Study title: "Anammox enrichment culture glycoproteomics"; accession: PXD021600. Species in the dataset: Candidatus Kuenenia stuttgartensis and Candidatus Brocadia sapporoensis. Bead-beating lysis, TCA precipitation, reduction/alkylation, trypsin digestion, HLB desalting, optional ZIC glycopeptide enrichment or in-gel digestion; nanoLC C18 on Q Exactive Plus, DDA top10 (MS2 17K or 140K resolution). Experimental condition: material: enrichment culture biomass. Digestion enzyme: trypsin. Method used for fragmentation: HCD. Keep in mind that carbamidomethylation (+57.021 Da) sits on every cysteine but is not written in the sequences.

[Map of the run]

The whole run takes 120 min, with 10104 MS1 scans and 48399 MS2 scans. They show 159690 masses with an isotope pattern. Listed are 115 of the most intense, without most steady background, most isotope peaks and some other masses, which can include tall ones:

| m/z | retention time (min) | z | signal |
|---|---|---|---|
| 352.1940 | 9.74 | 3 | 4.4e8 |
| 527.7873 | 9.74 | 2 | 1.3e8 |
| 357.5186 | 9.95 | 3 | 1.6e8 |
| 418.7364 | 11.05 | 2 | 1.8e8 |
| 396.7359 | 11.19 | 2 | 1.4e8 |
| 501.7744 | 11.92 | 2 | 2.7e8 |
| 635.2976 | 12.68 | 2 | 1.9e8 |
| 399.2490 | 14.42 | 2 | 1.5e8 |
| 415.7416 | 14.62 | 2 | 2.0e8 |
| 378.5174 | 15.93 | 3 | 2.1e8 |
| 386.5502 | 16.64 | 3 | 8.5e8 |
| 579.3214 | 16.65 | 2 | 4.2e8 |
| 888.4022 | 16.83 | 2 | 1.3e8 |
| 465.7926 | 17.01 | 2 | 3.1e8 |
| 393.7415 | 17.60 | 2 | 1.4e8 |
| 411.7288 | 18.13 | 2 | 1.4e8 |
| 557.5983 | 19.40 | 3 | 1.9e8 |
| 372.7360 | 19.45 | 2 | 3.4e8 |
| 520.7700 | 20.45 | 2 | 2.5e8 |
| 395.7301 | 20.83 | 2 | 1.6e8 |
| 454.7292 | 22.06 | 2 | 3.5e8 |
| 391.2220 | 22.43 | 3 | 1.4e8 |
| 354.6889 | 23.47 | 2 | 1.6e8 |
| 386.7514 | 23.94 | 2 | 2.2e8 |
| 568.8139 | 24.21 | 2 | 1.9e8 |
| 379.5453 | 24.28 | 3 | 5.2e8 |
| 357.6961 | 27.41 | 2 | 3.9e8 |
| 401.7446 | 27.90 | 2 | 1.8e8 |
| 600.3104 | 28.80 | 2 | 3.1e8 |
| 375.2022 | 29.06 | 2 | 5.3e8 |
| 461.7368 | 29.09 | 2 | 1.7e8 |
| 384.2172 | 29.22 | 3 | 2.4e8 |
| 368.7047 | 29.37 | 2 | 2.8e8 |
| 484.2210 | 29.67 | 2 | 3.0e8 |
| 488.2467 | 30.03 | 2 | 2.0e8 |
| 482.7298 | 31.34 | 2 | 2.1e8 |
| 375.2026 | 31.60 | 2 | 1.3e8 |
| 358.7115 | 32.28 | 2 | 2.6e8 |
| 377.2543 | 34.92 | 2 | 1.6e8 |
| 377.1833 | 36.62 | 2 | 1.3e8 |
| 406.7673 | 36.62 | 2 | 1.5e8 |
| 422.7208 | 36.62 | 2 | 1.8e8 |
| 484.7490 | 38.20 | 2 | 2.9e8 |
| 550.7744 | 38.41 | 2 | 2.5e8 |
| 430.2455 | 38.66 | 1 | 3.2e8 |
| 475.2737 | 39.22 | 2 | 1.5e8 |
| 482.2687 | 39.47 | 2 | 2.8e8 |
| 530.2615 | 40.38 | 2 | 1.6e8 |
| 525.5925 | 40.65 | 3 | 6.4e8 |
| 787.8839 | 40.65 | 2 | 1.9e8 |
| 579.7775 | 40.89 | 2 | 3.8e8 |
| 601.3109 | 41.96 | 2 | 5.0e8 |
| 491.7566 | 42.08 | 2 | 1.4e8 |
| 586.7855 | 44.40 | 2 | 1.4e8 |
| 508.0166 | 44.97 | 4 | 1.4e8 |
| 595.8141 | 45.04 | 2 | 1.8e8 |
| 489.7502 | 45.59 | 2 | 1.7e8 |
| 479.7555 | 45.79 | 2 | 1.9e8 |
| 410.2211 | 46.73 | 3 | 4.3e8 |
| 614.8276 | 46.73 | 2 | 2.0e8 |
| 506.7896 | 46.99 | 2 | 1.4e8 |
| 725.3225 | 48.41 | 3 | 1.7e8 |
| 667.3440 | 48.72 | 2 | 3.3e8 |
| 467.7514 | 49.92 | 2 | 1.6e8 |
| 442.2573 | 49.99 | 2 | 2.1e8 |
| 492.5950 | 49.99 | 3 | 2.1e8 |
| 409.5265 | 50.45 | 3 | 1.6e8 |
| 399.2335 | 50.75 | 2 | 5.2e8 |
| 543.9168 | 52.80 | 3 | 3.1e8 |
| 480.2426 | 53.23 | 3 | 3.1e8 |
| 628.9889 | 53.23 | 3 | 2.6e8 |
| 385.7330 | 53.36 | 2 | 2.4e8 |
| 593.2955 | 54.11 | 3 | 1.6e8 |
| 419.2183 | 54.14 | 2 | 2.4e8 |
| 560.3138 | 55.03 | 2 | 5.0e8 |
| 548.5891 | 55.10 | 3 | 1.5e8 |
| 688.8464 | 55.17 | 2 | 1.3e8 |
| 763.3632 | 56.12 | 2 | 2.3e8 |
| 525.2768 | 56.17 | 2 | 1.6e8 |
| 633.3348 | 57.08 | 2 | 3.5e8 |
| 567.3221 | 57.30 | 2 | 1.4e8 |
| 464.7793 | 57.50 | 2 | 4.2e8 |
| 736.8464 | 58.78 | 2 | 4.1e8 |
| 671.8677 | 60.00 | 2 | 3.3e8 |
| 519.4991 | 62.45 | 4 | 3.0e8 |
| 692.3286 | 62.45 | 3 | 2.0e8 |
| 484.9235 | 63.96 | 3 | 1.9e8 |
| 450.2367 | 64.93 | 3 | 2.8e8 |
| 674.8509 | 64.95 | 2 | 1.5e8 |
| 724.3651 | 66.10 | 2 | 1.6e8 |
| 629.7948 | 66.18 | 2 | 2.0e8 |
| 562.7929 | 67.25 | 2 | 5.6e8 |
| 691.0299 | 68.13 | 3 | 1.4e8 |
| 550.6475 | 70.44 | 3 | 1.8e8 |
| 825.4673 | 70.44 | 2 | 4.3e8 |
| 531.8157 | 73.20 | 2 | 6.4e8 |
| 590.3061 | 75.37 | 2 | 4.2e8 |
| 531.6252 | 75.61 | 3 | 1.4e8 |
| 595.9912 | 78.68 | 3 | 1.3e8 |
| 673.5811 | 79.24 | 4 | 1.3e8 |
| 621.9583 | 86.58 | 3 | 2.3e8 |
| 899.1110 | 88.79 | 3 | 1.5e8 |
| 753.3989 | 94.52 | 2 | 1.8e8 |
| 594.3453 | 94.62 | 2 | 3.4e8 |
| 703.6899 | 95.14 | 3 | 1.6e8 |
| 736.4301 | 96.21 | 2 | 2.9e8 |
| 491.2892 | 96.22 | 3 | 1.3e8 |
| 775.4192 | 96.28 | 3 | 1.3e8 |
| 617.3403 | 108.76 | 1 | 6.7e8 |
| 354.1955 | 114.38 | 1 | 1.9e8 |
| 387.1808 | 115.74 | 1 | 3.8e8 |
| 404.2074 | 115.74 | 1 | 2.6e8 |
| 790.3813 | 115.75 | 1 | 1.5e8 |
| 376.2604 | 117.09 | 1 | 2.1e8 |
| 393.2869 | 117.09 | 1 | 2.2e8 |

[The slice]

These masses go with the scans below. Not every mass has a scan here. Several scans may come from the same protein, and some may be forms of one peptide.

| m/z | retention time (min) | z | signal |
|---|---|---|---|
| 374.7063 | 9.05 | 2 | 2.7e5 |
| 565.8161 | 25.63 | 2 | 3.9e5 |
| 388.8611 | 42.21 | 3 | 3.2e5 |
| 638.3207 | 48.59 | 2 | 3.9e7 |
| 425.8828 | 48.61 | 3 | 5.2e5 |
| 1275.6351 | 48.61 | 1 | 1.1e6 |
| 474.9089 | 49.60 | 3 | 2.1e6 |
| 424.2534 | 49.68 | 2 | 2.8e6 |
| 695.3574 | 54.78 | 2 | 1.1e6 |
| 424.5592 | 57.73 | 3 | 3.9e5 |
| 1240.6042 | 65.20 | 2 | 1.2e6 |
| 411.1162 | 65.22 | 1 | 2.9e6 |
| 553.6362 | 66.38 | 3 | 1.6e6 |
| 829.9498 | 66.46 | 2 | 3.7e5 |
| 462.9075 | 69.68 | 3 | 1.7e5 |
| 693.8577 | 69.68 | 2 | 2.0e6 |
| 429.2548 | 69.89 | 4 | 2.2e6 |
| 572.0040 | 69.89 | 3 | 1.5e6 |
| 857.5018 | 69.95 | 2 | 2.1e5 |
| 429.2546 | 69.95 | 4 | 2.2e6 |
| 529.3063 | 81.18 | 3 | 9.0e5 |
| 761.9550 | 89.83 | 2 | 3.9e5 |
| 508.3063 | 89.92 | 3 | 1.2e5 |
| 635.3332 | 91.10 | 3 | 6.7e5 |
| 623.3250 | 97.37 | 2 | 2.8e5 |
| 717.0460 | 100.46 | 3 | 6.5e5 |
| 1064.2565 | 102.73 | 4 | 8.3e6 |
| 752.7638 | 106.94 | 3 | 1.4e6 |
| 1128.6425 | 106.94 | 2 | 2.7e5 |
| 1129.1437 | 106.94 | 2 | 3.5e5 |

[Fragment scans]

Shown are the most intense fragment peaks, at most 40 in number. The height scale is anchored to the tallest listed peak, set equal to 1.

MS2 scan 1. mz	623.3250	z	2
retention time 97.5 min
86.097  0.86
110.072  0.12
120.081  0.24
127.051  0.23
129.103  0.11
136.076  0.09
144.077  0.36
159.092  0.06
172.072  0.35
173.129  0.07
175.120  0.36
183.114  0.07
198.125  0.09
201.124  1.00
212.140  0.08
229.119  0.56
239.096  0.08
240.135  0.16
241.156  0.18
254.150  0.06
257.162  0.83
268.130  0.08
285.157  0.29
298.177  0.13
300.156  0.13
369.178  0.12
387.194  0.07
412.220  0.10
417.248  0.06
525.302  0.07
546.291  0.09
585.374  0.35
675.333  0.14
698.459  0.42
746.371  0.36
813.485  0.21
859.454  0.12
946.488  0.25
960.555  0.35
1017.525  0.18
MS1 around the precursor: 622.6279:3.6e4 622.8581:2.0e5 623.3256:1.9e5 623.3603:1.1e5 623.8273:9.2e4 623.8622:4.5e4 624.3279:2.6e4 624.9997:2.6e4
Assigned peaks:
  175.120 y1
  417.248 y3
  546.291 y4
  675.333 y5
  746.371 y6
  859.454 y7
  946.488 y8
  1017.525 y9
  229.119 b2
  300.156 b3
  369.178 b4-H2O
  201.124 a2
  86.097 immonium L/I
Candidates:
1. DLASLAEELER [firm]
Source protein: Regulator of nucleoside diphosphate kinase (rnk, Q1PZ96, Kuenenia stuttgartiensis)

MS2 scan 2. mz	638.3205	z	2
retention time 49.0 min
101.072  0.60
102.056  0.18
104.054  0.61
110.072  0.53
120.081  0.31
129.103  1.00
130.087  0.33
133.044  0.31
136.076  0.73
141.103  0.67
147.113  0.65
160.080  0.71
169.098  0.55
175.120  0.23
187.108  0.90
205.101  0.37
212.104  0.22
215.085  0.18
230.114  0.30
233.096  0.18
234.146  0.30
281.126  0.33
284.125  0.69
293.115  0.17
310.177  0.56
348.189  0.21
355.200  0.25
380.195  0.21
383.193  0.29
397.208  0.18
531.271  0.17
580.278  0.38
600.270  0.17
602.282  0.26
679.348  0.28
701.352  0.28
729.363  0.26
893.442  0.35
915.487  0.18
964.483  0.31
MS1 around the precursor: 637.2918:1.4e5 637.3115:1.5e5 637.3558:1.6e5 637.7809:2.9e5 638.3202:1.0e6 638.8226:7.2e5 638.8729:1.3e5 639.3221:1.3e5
Assigned peaks:
  147.113 y1
  234.146 y2
  348.189 y3
  580.278 y5
  679.348 y6
  893.442 y8
  964.483 y9
  531.271 y10(2+)
  383.193 b4
  129.103 y1-H2O
  130.087 y1-NH3
  187.108 a2
  355.200 a4
  284.125 internal PAD
  104.054 immonium M
Candidates:
1. DVPADVVTMNSK [firm]
Source protein: Regulator of nucleoside diphosphate kinase (rnk, Q1PZ96, Kuenenia stuttgartiensis)

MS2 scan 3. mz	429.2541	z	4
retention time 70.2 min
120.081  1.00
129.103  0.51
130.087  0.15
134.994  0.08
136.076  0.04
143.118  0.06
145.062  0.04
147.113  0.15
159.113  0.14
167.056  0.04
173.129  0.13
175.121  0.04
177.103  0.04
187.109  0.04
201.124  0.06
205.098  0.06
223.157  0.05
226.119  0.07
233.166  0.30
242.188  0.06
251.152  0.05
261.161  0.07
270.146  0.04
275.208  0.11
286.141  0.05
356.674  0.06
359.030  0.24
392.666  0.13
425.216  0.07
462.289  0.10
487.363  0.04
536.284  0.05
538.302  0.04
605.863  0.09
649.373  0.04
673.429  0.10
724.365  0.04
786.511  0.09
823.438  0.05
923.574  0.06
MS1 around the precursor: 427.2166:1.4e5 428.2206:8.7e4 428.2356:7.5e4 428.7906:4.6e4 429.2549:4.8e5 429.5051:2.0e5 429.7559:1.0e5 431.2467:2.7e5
Assigned peaks:
  147.113 y1
  275.208 y2
  487.363 y4
  673.429 y6
  786.511 y7
  923.574 y8
  462.289 y8(2+)
  605.863 y11(2+)
  261.161 b2
  129.103 y1-H2O
  130.087 y1-NH3
  233.166 a2
  145.062 internal GS
  159.113 internal SV-CO
  173.129 internal VT-CO
  177.103 internal FG-CO
  187.109 internal SV
  201.124 internal VT
  205.098 internal FG
  223.157 internal HI-CO
  242.188 internal LK
  251.152 internal HI
  286.141 internal ADV
  425.216 internal TSVH
  120.081 immonium F
Candidates:
1. LFGSVTSVHIADVLKK [firm]
Source protein: Large ribosomal subunit protein bL9 (RplI, Q1Q7I4, Kuenenia stuttgartiensis)

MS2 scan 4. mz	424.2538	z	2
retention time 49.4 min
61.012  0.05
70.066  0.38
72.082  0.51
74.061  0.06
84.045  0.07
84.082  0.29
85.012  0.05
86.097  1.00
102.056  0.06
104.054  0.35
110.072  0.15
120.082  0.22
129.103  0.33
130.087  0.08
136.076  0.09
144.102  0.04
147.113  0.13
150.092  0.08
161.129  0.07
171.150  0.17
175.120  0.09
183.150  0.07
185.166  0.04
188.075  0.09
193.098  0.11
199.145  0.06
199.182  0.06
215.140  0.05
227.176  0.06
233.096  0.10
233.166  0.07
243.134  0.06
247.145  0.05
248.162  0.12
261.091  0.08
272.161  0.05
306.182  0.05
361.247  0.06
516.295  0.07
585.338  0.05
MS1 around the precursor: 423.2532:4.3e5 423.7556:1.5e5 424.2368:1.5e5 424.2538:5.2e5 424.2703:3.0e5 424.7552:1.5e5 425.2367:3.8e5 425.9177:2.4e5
Assigned peaks:
  147.113 y1
  248.162 y2
  361.247 y3
  261.091 b2
  129.103 y1-H2O
  130.087 y1-NH3
  233.096 a2
  74.061 immonium T
  84.045 immonium E-H2O
  84.082 immonium K-NH3
  86.097 immonium L/I
  102.056 immonium E
  104.054 immonium M
Candidates:
1. MELLLTK [good]
Source protein: Large ribosomal subunit protein bL9 (RplI, Q1Q7I4, Kuenenia stuttgartiensis)

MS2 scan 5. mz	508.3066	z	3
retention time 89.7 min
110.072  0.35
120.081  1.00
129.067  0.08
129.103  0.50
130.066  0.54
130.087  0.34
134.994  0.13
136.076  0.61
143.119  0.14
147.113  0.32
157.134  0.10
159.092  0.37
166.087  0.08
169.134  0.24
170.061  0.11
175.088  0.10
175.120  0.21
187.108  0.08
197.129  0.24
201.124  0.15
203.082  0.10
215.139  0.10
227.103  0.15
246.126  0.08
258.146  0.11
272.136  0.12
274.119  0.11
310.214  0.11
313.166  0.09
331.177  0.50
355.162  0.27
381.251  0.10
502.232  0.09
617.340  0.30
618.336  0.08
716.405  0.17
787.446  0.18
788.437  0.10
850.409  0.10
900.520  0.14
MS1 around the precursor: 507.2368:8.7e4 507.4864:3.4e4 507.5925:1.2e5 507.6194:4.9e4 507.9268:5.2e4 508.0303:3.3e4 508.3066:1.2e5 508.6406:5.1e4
Assigned peaks:
  175.120 y1
  617.340 y5
  716.405 y6
  787.446 y7
  272.136 y2-NH3
  215.139 a2
Candidates:
1. ELAIPVIAVSQLNR [good]
Source protein: Replicative DNA helicase (dnaB, Q1Q7I3, Kuenenia stuttgartiensis)

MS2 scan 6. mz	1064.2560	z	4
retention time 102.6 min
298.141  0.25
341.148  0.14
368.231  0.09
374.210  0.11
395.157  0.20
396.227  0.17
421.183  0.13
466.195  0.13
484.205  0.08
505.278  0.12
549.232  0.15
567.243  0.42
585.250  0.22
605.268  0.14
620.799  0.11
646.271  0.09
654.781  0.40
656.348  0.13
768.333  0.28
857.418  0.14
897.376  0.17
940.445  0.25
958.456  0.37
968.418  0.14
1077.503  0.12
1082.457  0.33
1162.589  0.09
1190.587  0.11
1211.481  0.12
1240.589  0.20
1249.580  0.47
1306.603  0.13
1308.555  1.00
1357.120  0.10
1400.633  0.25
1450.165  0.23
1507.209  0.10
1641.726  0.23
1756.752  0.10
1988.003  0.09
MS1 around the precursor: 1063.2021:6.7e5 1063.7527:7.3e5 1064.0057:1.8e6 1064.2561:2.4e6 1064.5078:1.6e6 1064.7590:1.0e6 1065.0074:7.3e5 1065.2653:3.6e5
Assigned peaks: -
Candidates: no confident match

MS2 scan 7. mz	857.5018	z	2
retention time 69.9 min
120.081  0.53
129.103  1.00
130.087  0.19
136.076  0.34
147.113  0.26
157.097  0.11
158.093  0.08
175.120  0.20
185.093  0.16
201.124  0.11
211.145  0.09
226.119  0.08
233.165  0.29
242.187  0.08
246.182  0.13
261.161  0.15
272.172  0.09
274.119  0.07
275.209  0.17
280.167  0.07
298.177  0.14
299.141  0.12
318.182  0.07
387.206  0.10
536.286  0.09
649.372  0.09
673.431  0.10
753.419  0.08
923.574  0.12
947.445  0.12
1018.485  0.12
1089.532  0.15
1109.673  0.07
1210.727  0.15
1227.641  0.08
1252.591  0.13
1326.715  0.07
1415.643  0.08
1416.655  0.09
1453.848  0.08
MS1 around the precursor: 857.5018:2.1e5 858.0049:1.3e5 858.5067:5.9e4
The same neutral mass as scan 3, at another charge and at about the same time. The peaks in common include scan 3's b2, y1, y2, y6 and y8.
Assigned peaks:
  147.113 y1
  275.209 y2
  673.431 y6
  923.574 y8
  1109.673 y10
  1210.727 y11
  1453.848 y14
  261.161 b2
  318.182 b3
  1227.641 b12
  1326.715 b13
  129.103 y1-H2O
  130.087 y1-NH3
  387.206 b4-H2O
  233.165 a2
  120.081 immonium F
Candidates:
1. LFGSVTSVHIADVLKK [firm]
Source protein: Large ribosomal subunit protein bL9 (RplI, Q1Q7I4, Kuenenia stuttgartiensis)

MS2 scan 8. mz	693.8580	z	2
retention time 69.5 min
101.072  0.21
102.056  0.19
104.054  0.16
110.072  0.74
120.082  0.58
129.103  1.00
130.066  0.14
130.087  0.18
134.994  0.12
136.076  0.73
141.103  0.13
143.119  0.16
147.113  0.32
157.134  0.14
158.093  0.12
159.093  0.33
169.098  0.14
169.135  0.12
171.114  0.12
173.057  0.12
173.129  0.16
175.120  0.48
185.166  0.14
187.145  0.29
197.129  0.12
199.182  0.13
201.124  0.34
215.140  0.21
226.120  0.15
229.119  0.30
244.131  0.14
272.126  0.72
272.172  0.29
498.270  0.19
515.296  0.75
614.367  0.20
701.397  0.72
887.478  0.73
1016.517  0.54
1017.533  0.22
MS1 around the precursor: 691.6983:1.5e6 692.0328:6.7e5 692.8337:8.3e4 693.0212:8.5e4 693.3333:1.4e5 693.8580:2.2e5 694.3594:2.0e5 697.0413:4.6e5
Assigned peaks:
  175.120 y1
  515.296 y5
  614.367 y6
  701.397 y7
  887.478 y8
  1016.517 y9
  173.057 b2
  272.126 b3
  158.093 y1-NH3
  498.270 y5-NH3
  244.131 a3
  169.135 internal VP-CO
  197.129 internal VP
  201.124 internal VE-CO
  229.119 internal VE
  102.056 immonium E
  159.093 immonium W
Candidates:
1. GDVVEWSVPSGVR [firm]
Source protein: Regulator of nucleoside diphosphate kinase (rnk, Q1PZ96, Kuenenia stuttgartiensis)

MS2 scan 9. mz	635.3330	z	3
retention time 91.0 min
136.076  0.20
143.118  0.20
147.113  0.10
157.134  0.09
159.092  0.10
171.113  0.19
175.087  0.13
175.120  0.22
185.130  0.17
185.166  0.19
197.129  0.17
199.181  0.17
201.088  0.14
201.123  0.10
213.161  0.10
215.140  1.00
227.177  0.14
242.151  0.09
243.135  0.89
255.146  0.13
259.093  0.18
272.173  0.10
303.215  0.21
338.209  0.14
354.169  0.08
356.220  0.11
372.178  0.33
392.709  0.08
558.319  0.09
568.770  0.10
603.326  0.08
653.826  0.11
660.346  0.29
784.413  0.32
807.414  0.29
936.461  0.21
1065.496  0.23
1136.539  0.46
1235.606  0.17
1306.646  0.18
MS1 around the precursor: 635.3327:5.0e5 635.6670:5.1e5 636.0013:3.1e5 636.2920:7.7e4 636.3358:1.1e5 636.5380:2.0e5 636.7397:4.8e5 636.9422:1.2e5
Assigned peaks:
  147.113 y1
  303.215 y2
  603.326 y5
  660.346 y6
  807.414 y7
  936.461 y8
  1065.496 y9
  1136.539 y10
  568.770 y10(2+)
  1235.606 y11
  1306.646 y12
  653.826 y12(2+)
  243.135 b2
  372.178 b3
  354.169 b3-H2O
  215.140 a2
  143.118 internal AV-CO
  157.134 internal IA-CO
  171.113 internal AV
  185.130 internal IA
  199.181 internal LI-CO
  201.088 internal AE
  227.177 internal LI
  242.151 internal AVA
  259.093 internal EE
  338.209 internal ELI-H2O
  356.220 internal ELI
Candidates:
1. LEELIAVAEEFGGQDRK [firm]
Source protein: Regulator of nucleoside diphosphate kinase (rnk, Q1PZ96, Kuenenia stuttgartiensis)

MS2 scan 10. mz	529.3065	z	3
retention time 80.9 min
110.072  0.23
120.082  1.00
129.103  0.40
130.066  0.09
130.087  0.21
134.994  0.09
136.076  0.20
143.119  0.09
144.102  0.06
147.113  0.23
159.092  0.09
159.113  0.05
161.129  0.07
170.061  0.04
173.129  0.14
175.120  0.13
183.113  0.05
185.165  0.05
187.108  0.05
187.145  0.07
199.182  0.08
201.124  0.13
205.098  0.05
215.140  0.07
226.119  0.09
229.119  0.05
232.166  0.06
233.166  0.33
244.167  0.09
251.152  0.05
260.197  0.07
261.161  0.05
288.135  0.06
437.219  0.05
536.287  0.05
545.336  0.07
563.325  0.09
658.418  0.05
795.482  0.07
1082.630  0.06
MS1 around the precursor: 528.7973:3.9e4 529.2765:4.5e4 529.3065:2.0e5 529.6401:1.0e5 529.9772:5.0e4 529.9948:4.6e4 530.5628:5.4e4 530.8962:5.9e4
Compared with scan 3, the neutral mass is about 128.09 Da lighter. Shared peaks include that scan's b2 and y1. Moved by the same mass: that scan's y6 to 545.336 (y5 here), y7 to 658.418 (y6 here), y8 to 795.482 (y7 here).
Assigned peaks:
  147.113 y1
  260.197 y2
  545.336 y5
  658.418 y6
  795.482 y7
  1082.630 y10
  261.161 b2
  129.103 y1-H2O
  130.087 y1-NH3
  233.166 a2
  159.113 internal SV-CO
  173.129 internal VT-CO
  183.113 internal VT-H2O
  187.108 internal SV
  201.124 internal VT
  205.098 internal FG
  251.152 internal HI
  437.219 internal HIAD
  110.072 immonium H
  120.082 immonium F
Candidates:
1. LFGSVTSVHIADVLK [firm]
Source protein: Large ribosomal subunit protein bL9 (RplI, Q1Q7I4, Kuenenia stuttgartiensis)

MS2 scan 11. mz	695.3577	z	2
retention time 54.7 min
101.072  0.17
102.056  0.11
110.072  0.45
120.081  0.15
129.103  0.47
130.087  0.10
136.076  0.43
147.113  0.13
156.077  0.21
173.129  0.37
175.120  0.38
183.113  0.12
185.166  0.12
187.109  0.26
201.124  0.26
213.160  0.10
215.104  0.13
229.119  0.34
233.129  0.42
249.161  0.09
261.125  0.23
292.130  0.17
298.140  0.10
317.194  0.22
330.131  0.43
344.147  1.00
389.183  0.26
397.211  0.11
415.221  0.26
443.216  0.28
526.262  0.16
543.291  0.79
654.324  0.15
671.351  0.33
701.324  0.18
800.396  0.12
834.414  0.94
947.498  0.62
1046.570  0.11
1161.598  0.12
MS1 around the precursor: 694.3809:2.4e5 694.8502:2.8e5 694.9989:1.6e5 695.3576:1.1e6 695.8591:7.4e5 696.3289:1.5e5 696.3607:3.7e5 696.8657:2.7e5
Assigned peaks:
  175.120 y1
  317.194 y3
  543.291 y5
  671.351 y6
  834.414 y7
  947.498 y8
  1046.570 y9
  1161.598 y10
  229.119 b2
  344.147 b3
  443.216 b4
  526.262 y5-NH3
  654.324 y6-NH3
  201.124 a2
  415.221 a4
  185.166 internal VL-CO
  187.109 internal DV-CO
  213.160 internal VL
  215.104 internal DV
  292.130 internal YQ
  298.140 internal PEA
  330.131 internal DDV
  389.183 internal YQP
  101.072 immonium Q
  102.056 immonium E
  136.076 immonium Y
Candidates:
1. IDDVLYQPEAAR [firm]
Source protein: Regulator of nucleoside diphosphate kinase (rnk, Q1PZ96, Kuenenia stuttgartiensis)

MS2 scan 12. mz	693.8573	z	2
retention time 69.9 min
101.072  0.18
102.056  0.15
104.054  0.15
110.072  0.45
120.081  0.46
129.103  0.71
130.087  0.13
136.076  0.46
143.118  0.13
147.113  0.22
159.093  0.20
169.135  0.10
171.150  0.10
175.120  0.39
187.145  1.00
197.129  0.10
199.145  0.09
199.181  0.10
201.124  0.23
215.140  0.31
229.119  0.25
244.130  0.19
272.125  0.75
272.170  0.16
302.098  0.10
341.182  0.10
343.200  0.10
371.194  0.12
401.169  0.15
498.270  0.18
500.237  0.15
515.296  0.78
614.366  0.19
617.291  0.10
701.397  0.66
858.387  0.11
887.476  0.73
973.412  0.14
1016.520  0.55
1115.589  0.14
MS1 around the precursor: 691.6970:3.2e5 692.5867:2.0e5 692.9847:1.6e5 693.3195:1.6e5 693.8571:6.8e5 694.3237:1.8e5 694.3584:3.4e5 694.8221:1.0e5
Same precursor as scan 8 and at about the same time. The peaks in common include that scan's b3, y1, y5, y6, y7, y8 and y9.
Assigned peaks:
  175.120 y1
  515.296 y5
  614.366 y6
  701.397 y7
  887.476 y8
  1016.520 y9
  1115.589 y10
  272.125 b3
  371.194 b4
  500.237 b5
  498.270 y5-NH3
  244.130 a3
  343.200 a4
  169.135 internal VP-CO
  171.150 internal VV-CO
  197.129 internal VP
  199.145 internal VV
  201.124 internal VE-CO
  229.119 internal VE
  341.182 internal VPSG
  102.056 immonium E
  159.093 immonium W
Candidates:
1. GDVVEWSVPSGVR [firm]
Source protein: Regulator of nucleoside diphosphate kinase (rnk, Q1PZ96, Kuenenia stuttgartiensis)

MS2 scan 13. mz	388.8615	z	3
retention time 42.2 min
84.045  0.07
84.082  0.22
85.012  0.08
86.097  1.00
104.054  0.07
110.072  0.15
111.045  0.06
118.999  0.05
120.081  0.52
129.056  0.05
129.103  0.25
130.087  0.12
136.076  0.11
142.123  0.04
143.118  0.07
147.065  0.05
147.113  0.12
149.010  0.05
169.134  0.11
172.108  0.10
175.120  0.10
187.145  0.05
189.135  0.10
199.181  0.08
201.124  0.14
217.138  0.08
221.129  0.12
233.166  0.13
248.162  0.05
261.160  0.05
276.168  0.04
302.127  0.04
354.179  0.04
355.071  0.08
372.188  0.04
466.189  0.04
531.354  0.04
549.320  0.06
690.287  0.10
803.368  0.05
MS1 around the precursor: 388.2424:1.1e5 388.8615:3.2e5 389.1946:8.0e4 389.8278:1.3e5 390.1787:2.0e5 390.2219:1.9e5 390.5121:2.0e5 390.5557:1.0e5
Assigned peaks:
  175.120 y1
  466.189 y3
  302.127 y4(2+)
  690.287 y5
  803.368 y6
  187.145 a2
  201.124 internal LS
  233.166 internal FL-CO
  261.160 internal FL
  86.097 immonium L/I
  104.054 immonium M
  110.072 immonium H
  120.081 immonium F
Candidates:
1. LTFLSHCMR [firm]
Source protein: Replicative DNA helicase (dnaB, Q1Q7I3, Kuenenia stuttgartiensis)

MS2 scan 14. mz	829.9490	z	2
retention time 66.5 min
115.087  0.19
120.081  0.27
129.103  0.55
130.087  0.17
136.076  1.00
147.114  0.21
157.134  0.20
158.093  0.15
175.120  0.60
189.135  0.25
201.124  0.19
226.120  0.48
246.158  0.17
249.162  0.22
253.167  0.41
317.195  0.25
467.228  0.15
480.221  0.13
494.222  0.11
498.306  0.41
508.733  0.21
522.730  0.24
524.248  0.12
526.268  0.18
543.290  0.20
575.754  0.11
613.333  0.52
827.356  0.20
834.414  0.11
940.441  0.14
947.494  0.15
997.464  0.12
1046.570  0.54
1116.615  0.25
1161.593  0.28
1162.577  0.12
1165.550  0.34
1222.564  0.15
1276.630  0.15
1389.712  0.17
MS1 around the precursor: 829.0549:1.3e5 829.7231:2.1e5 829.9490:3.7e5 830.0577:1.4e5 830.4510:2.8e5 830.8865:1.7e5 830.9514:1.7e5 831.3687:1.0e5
Against scan 11, the neutral mass is about 269.18 Da heavier. The peaks in common include scan 11's y1, y3, y5, y7, y8, y9 and y10. Moved by the same mass: that scan's b2 to 498.306 (b4 here), b3 to 613.333 (b5 here).
Assigned peaks:
  175.120 y1
  246.158 y2
  317.195 y3
  543.290 y5
  834.414 y7
  947.494 y8
  1046.570 y9
  1161.593 y10
  1276.630 y11
  1389.712 y12
  498.306 b4
  613.333 b5
  1116.615 b9
  158.093 y1-NH3
  526.268 y5-NH3
  253.167 b2-NH3
  226.120 internal QP
  136.076 immonium Y
Candidates:
1. IRIDDVLYQPEAAR [firm]
Source protein: Regulator of nucleoside diphosphate kinase (rnk, Q1PZ96, Kuenenia stuttgartiensis)

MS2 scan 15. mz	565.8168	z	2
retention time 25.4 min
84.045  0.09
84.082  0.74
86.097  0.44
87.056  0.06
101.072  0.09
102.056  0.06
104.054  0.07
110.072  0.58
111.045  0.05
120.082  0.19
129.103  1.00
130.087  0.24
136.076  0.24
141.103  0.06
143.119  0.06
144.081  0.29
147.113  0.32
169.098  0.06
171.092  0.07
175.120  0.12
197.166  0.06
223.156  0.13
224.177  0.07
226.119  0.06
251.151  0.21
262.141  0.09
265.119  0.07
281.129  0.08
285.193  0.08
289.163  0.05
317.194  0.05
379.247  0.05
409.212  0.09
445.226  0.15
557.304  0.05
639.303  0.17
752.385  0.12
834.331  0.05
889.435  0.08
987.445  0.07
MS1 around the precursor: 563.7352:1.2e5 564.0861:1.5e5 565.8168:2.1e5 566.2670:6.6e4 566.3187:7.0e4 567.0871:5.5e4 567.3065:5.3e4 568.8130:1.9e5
Assigned peaks:
  147.113 y1
  262.141 y2
  409.212 y3
  639.303 y5
  752.385 y6
  445.226 y7(2+)
  379.247 b3
  129.103 y1-H2O
  130.087 y1-NH3
  224.177 b2-H2O
  557.304 prec-NH3(2+)
  84.045 immonium E-H2O
  84.082 immonium K-NH3
  86.097 immonium L/I
  102.056 immonium E
  110.072 immonium H
  120.082 immonium F
Candidates:
1. KLHITEFDK [firm]
Source protein: Regulator of nucleoside diphosphate kinase (rnk, Q1PZ96, Kuenenia stuttgartiensis)

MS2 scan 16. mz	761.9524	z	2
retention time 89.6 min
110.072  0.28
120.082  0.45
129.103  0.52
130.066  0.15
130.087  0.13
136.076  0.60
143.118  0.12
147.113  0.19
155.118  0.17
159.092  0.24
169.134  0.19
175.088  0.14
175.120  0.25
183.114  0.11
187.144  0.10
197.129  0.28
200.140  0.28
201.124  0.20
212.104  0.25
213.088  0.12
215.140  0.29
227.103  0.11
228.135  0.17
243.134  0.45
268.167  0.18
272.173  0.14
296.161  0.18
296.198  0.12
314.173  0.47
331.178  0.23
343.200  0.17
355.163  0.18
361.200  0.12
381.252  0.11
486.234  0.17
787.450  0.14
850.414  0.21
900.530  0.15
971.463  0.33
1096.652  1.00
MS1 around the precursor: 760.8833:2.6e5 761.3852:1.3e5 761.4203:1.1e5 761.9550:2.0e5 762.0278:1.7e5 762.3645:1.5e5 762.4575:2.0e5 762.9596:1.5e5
Assigned peaks:
  175.120 y1
  787.450 y7
  900.530 y8
  1096.652 y10
  243.134 b2
  314.173 b3
  296.161 b3-H2O
  215.140 a2
  381.252 internal AIPV
Candidates:
1. ELAIPVIAVSQLNR [good]
Source protein: Replicative DNA helicase (dnaB, Q1Q7I3, Kuenenia stuttgartiensis)

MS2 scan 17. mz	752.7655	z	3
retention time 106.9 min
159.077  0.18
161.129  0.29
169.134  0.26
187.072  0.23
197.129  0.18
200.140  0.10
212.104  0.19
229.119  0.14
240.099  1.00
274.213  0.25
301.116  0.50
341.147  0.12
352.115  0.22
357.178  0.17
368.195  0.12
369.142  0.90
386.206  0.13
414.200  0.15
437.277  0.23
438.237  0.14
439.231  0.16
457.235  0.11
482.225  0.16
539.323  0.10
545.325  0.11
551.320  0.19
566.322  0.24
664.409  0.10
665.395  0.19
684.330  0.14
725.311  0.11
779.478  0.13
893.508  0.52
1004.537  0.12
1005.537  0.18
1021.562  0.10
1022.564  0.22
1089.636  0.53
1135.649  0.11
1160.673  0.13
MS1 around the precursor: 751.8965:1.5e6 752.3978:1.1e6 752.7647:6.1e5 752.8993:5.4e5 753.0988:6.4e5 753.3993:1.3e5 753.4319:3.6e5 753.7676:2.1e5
Assigned peaks:
  438.237 y4
  551.320 y5
  664.409 y6
  893.508 y9
  1089.636 y11
  545.325 y11(2+)
  1160.673 y12
  187.072 b2
  301.116 b3
  414.200 b4
  684.330 b8
  200.140 y2-H2O
  159.077 a2
  386.206 a4
  539.323 internal PVGTAI
Candidates:
1. DANIAAGAISVLAPVGTAILGYAK [good]
Source protein: Regulator of nucleoside diphosphate kinase (rnk, Q1PZ96, Kuenenia stuttgartiensis)

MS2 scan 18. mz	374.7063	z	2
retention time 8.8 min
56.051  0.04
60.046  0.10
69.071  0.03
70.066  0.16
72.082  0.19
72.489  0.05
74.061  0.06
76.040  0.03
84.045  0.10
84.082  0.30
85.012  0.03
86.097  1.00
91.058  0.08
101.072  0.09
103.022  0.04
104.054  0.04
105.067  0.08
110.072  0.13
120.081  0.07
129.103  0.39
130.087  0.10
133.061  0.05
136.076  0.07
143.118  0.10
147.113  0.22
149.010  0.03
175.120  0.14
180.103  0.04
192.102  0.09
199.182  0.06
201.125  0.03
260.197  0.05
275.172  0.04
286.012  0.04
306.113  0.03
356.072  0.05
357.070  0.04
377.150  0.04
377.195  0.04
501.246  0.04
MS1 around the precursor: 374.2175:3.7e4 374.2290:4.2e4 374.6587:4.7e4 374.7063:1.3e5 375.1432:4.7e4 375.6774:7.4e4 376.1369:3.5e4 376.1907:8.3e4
Assigned peaks: -
Candidates: unknown

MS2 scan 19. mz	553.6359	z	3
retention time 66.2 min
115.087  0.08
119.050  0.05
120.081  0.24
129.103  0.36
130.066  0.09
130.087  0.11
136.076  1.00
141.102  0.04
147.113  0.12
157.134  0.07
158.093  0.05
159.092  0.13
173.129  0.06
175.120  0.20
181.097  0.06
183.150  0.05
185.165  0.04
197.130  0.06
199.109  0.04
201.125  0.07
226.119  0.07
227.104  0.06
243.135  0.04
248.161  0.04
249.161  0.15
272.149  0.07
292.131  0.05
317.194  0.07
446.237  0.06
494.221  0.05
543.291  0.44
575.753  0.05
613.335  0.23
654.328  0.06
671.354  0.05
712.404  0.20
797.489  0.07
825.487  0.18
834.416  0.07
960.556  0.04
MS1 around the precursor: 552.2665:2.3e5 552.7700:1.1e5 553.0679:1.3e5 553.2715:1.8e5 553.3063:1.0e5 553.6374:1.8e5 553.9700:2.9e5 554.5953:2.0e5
The same neutral mass as scan 14, at another charge and at about the same time. Recurring here: that scan's b5, y1, y3, y5 and y7.
Assigned peaks:
  175.120 y1
  317.194 y3
  446.237 y4
  543.291 y5
  272.149 y5(2+)
  671.354 y6
  834.416 y7
  613.335 b5
  712.404 b6
  825.487 b7
  158.093 y1-NH3
  654.328 y6-NH3
  797.489 a7
  199.109 internal PE-CO
  226.119 internal QP
  227.104 internal PE
  292.131 internal YQ
  136.076 immonium Y
Candidates:
1. IRIDDVLYQPEAAR [firm]
Source protein: Regulator of nucleoside diphosphate kinase (rnk, Q1PZ96, Kuenenia stuttgartiensis)

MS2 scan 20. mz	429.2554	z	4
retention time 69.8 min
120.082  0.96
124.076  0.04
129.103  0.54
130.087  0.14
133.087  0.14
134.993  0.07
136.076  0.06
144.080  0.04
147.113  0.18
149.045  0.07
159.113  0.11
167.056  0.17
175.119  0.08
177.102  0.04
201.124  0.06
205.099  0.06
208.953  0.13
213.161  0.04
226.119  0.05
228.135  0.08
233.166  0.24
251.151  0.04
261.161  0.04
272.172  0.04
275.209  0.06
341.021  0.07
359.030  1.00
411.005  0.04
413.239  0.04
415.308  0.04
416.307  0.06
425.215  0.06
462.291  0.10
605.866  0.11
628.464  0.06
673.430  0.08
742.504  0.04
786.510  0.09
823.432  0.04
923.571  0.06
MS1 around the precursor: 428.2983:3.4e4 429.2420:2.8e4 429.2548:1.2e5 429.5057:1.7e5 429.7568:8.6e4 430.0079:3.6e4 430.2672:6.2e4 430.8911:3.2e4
The same neutral mass as scan 7, at another charge and at about the same time. Recurring here: scan 7's b2, y1, y2, y6 and y8.
Assigned peaks:
  147.113 y1
  275.209 y2
  673.430 y6
  786.510 y7
  923.571 y8
  462.291 y8(2+)
  605.866 y11(2+)
  261.161 b2
  129.103 y1-H2O
  130.087 y1-NH3
  233.166 a2
  425.215 internal TSVH
  120.082 immonium F
Candidates:
1. LFGSVTSVHIADVLKK [good]
Source protein: Large ribosomal subunit protein bL9 (RplI, Q1Q7I4, Kuenenia stuttgartiensis)

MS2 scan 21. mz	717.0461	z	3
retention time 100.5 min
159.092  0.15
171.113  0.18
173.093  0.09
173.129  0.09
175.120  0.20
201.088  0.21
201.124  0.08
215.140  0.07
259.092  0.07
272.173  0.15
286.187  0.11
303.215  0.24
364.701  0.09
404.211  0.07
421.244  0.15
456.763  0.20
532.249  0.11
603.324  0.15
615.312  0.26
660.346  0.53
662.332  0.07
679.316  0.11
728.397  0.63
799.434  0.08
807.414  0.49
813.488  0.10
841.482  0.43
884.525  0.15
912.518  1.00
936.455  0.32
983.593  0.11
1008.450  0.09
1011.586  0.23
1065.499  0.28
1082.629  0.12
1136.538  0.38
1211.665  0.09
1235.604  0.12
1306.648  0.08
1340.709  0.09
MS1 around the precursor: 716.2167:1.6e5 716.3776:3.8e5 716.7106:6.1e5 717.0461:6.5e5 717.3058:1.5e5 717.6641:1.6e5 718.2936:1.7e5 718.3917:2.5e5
Assigned peaks:
  303.215 y2
  603.324 y5
  660.346 y6
  807.414 y7
  404.211 y7(2+)
  936.455 y8
  1065.499 y9
  1136.538 y10
  1235.604 y11
  1306.648 y12
  615.312 b5
  728.397 b6
  364.701 b6(2+)
  841.482 b7
  421.244 b7(2+)
  912.518 b8
  456.763 b8(2+)
  1011.586 b9
  1082.629 b10
  1211.665 b11
  1340.709 b12
  286.187 y2-NH3
  813.488 a7
  884.525 a8
  983.593 a9
  171.113 internal AV
  173.093 internal AE-CO
  201.088 internal AE
  259.092 internal EE
Candidates:
1. SRLEELIAVAEEFGGQDRK with an M+2 precursor [firm]
Source protein: Regulator of nucleoside diphosphate kinase (rnk, Q1PZ96, Kuenenia stuttgartiensis)

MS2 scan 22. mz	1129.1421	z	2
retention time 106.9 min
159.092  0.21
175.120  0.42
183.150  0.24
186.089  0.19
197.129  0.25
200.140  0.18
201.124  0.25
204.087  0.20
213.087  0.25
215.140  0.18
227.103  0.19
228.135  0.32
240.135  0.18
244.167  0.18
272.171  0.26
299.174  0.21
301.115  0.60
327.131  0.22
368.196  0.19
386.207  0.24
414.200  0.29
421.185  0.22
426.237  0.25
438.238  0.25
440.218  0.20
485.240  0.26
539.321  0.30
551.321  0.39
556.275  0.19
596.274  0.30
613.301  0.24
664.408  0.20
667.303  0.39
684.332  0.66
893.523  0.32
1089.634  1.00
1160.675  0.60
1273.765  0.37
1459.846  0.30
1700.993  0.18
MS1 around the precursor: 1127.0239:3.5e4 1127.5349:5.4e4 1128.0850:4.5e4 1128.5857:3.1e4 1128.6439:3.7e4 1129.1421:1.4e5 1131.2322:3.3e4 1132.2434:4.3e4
Assigned peaks:
  438.238 y4
  551.321 y5
  664.408 y6
  893.523 y9
  1089.634 y11
  1160.675 y12
  1273.765 y13
  1459.846 y15
  1700.993 y18
  301.115 b3
  414.200 b4
  485.240 b5
  556.275 b6
  613.301 b7
  684.332 b8
  200.140 y2-H2O
  201.124 y2-NH3
  596.274 b7-NH3
  667.303 b8-NH3
  386.207 a4
  186.089 internal AN
  197.129 internal PV
  228.135 internal NI
  299.174 internal ANI
  426.237 internal PVGTA
  539.321 internal PVGTAI
Candidates:
1. DANIAAGAISVLAPVGTAILGYAK with an M+1 precursor [firm]
Source protein: Regulator of nucleoside diphosphate kinase (rnk, Q1PZ96, Kuenenia stuttgartiensis)

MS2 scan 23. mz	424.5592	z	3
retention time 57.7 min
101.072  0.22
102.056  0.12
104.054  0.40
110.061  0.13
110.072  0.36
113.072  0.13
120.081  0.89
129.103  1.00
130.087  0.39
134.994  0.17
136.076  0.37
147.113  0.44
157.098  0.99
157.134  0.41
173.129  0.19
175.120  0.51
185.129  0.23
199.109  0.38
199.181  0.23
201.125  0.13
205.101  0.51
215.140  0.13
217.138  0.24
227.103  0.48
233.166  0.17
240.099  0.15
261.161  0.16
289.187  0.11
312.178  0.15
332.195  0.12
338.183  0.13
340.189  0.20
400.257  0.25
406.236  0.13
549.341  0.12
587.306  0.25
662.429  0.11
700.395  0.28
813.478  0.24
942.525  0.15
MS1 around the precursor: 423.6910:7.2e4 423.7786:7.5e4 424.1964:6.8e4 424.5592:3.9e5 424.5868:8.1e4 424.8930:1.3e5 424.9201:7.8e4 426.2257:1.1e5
Assigned peaks:
  175.120 y1
  312.178 y2
  587.306 y4
  700.395 y5
  813.478 y6
  942.525 y7
  205.101 a2
  340.189 internal PEL
  101.072 immonium Q
  102.056 immonium E
  104.054 immonium M
  110.072 immonium H
  120.081 immonium F
Candidates:
1. TMPELLFQHR [good]
Source protein: Putative dihydroorotate dehydrogenase B (NAD(+)), electron transfer subunit (pyrK, Q1Q4L4, Kuenenia stuttgartiensis)

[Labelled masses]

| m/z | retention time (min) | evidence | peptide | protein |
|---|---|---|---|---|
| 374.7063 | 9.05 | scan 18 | unknown | - |
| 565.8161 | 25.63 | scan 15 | KLHITEFDK | rnk |
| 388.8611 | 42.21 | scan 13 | LTFLSHCMR | dnaB |
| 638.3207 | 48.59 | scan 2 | DVPADVVTMNSK | rnk |
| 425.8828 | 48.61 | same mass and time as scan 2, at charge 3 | DVPADVVTMNSK | rnk |
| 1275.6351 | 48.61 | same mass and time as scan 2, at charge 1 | DVPADVVTMNSK | rnk |
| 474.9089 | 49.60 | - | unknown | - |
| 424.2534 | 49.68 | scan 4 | MELLLTK | RplI |
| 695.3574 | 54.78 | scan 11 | IDDVLYQPEAAR | rnk |
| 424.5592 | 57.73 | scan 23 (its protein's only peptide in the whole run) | TMPELLFQHR | pyrK (rests on one peptide) |
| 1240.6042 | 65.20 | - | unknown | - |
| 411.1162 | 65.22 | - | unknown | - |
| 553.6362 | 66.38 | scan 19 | IRIDDVLYQPEAAR | rnk |
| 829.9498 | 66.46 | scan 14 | IRIDDVLYQPEAAR | rnk |
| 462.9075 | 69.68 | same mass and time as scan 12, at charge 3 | GDVVEWSVPSGVR | rnk |
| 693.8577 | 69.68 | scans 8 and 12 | GDVVEWSVPSGVR | rnk |
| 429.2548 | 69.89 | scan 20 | LFGSVTSVHIADVLKK | RplI |
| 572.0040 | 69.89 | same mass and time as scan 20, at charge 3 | LFGSVTSVHIADVLKK | RplI |
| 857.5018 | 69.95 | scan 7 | LFGSVTSVHIADVLKK | RplI |
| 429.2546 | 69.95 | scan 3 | LFGSVTSVHIADVLKK | RplI |
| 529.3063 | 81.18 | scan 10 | LFGSVTSVHIADVLK | RplI |
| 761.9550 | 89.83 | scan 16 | ELAIPVIAVSQLNR | dnaB |
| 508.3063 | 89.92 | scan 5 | ELAIPVIAVSQLNR | dnaB |
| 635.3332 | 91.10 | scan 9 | LEELIAVAEEFGGQDRK | rnk |
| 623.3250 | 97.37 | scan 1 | DLASLAEELER | rnk |
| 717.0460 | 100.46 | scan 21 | SRLEELIAVAEEFGGQDRK with an M+2 precursor | rnk |
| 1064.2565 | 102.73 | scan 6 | unknown | - |
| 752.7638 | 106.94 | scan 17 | DANIAAGAISVLAPVGTAILGYAK | rnk |
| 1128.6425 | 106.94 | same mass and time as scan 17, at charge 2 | DANIAAGAISVLAPVGTAILGYAK | rnk |
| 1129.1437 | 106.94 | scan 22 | DANIAAGAISVLAPVGTAILGYAK with an M+1 precursor | rnk |

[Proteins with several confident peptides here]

- Scans 1, 2, 8, 9, 11, 12, 14, 15, 17, 19, 21 and 22: 9 peptides of Regulator of nucleoside diphosphate kinase (rnk, Q1PZ96, Kuenenia stuttgartiensis). These scans cover residues 6-44, 52-63, 84-120 and 122-135 of its 139 residues.
- Scans 3, 4, 7, 10 and 20: 3 peptides of Large ribosomal subunit protein bL9 (RplI, Q1Q7I4, Kuenenia stuttgartiensis). These scans cover residues 1-7 and 89-104 of its 152 residues.
- Scans 5, 13 and 16: 2 peptides of Replicative DNA helicase (dnaB, Q1Q7I3, Kuenenia stuttgartiensis). These scans cover residues 353-366 and 429-437 of its 447 residues.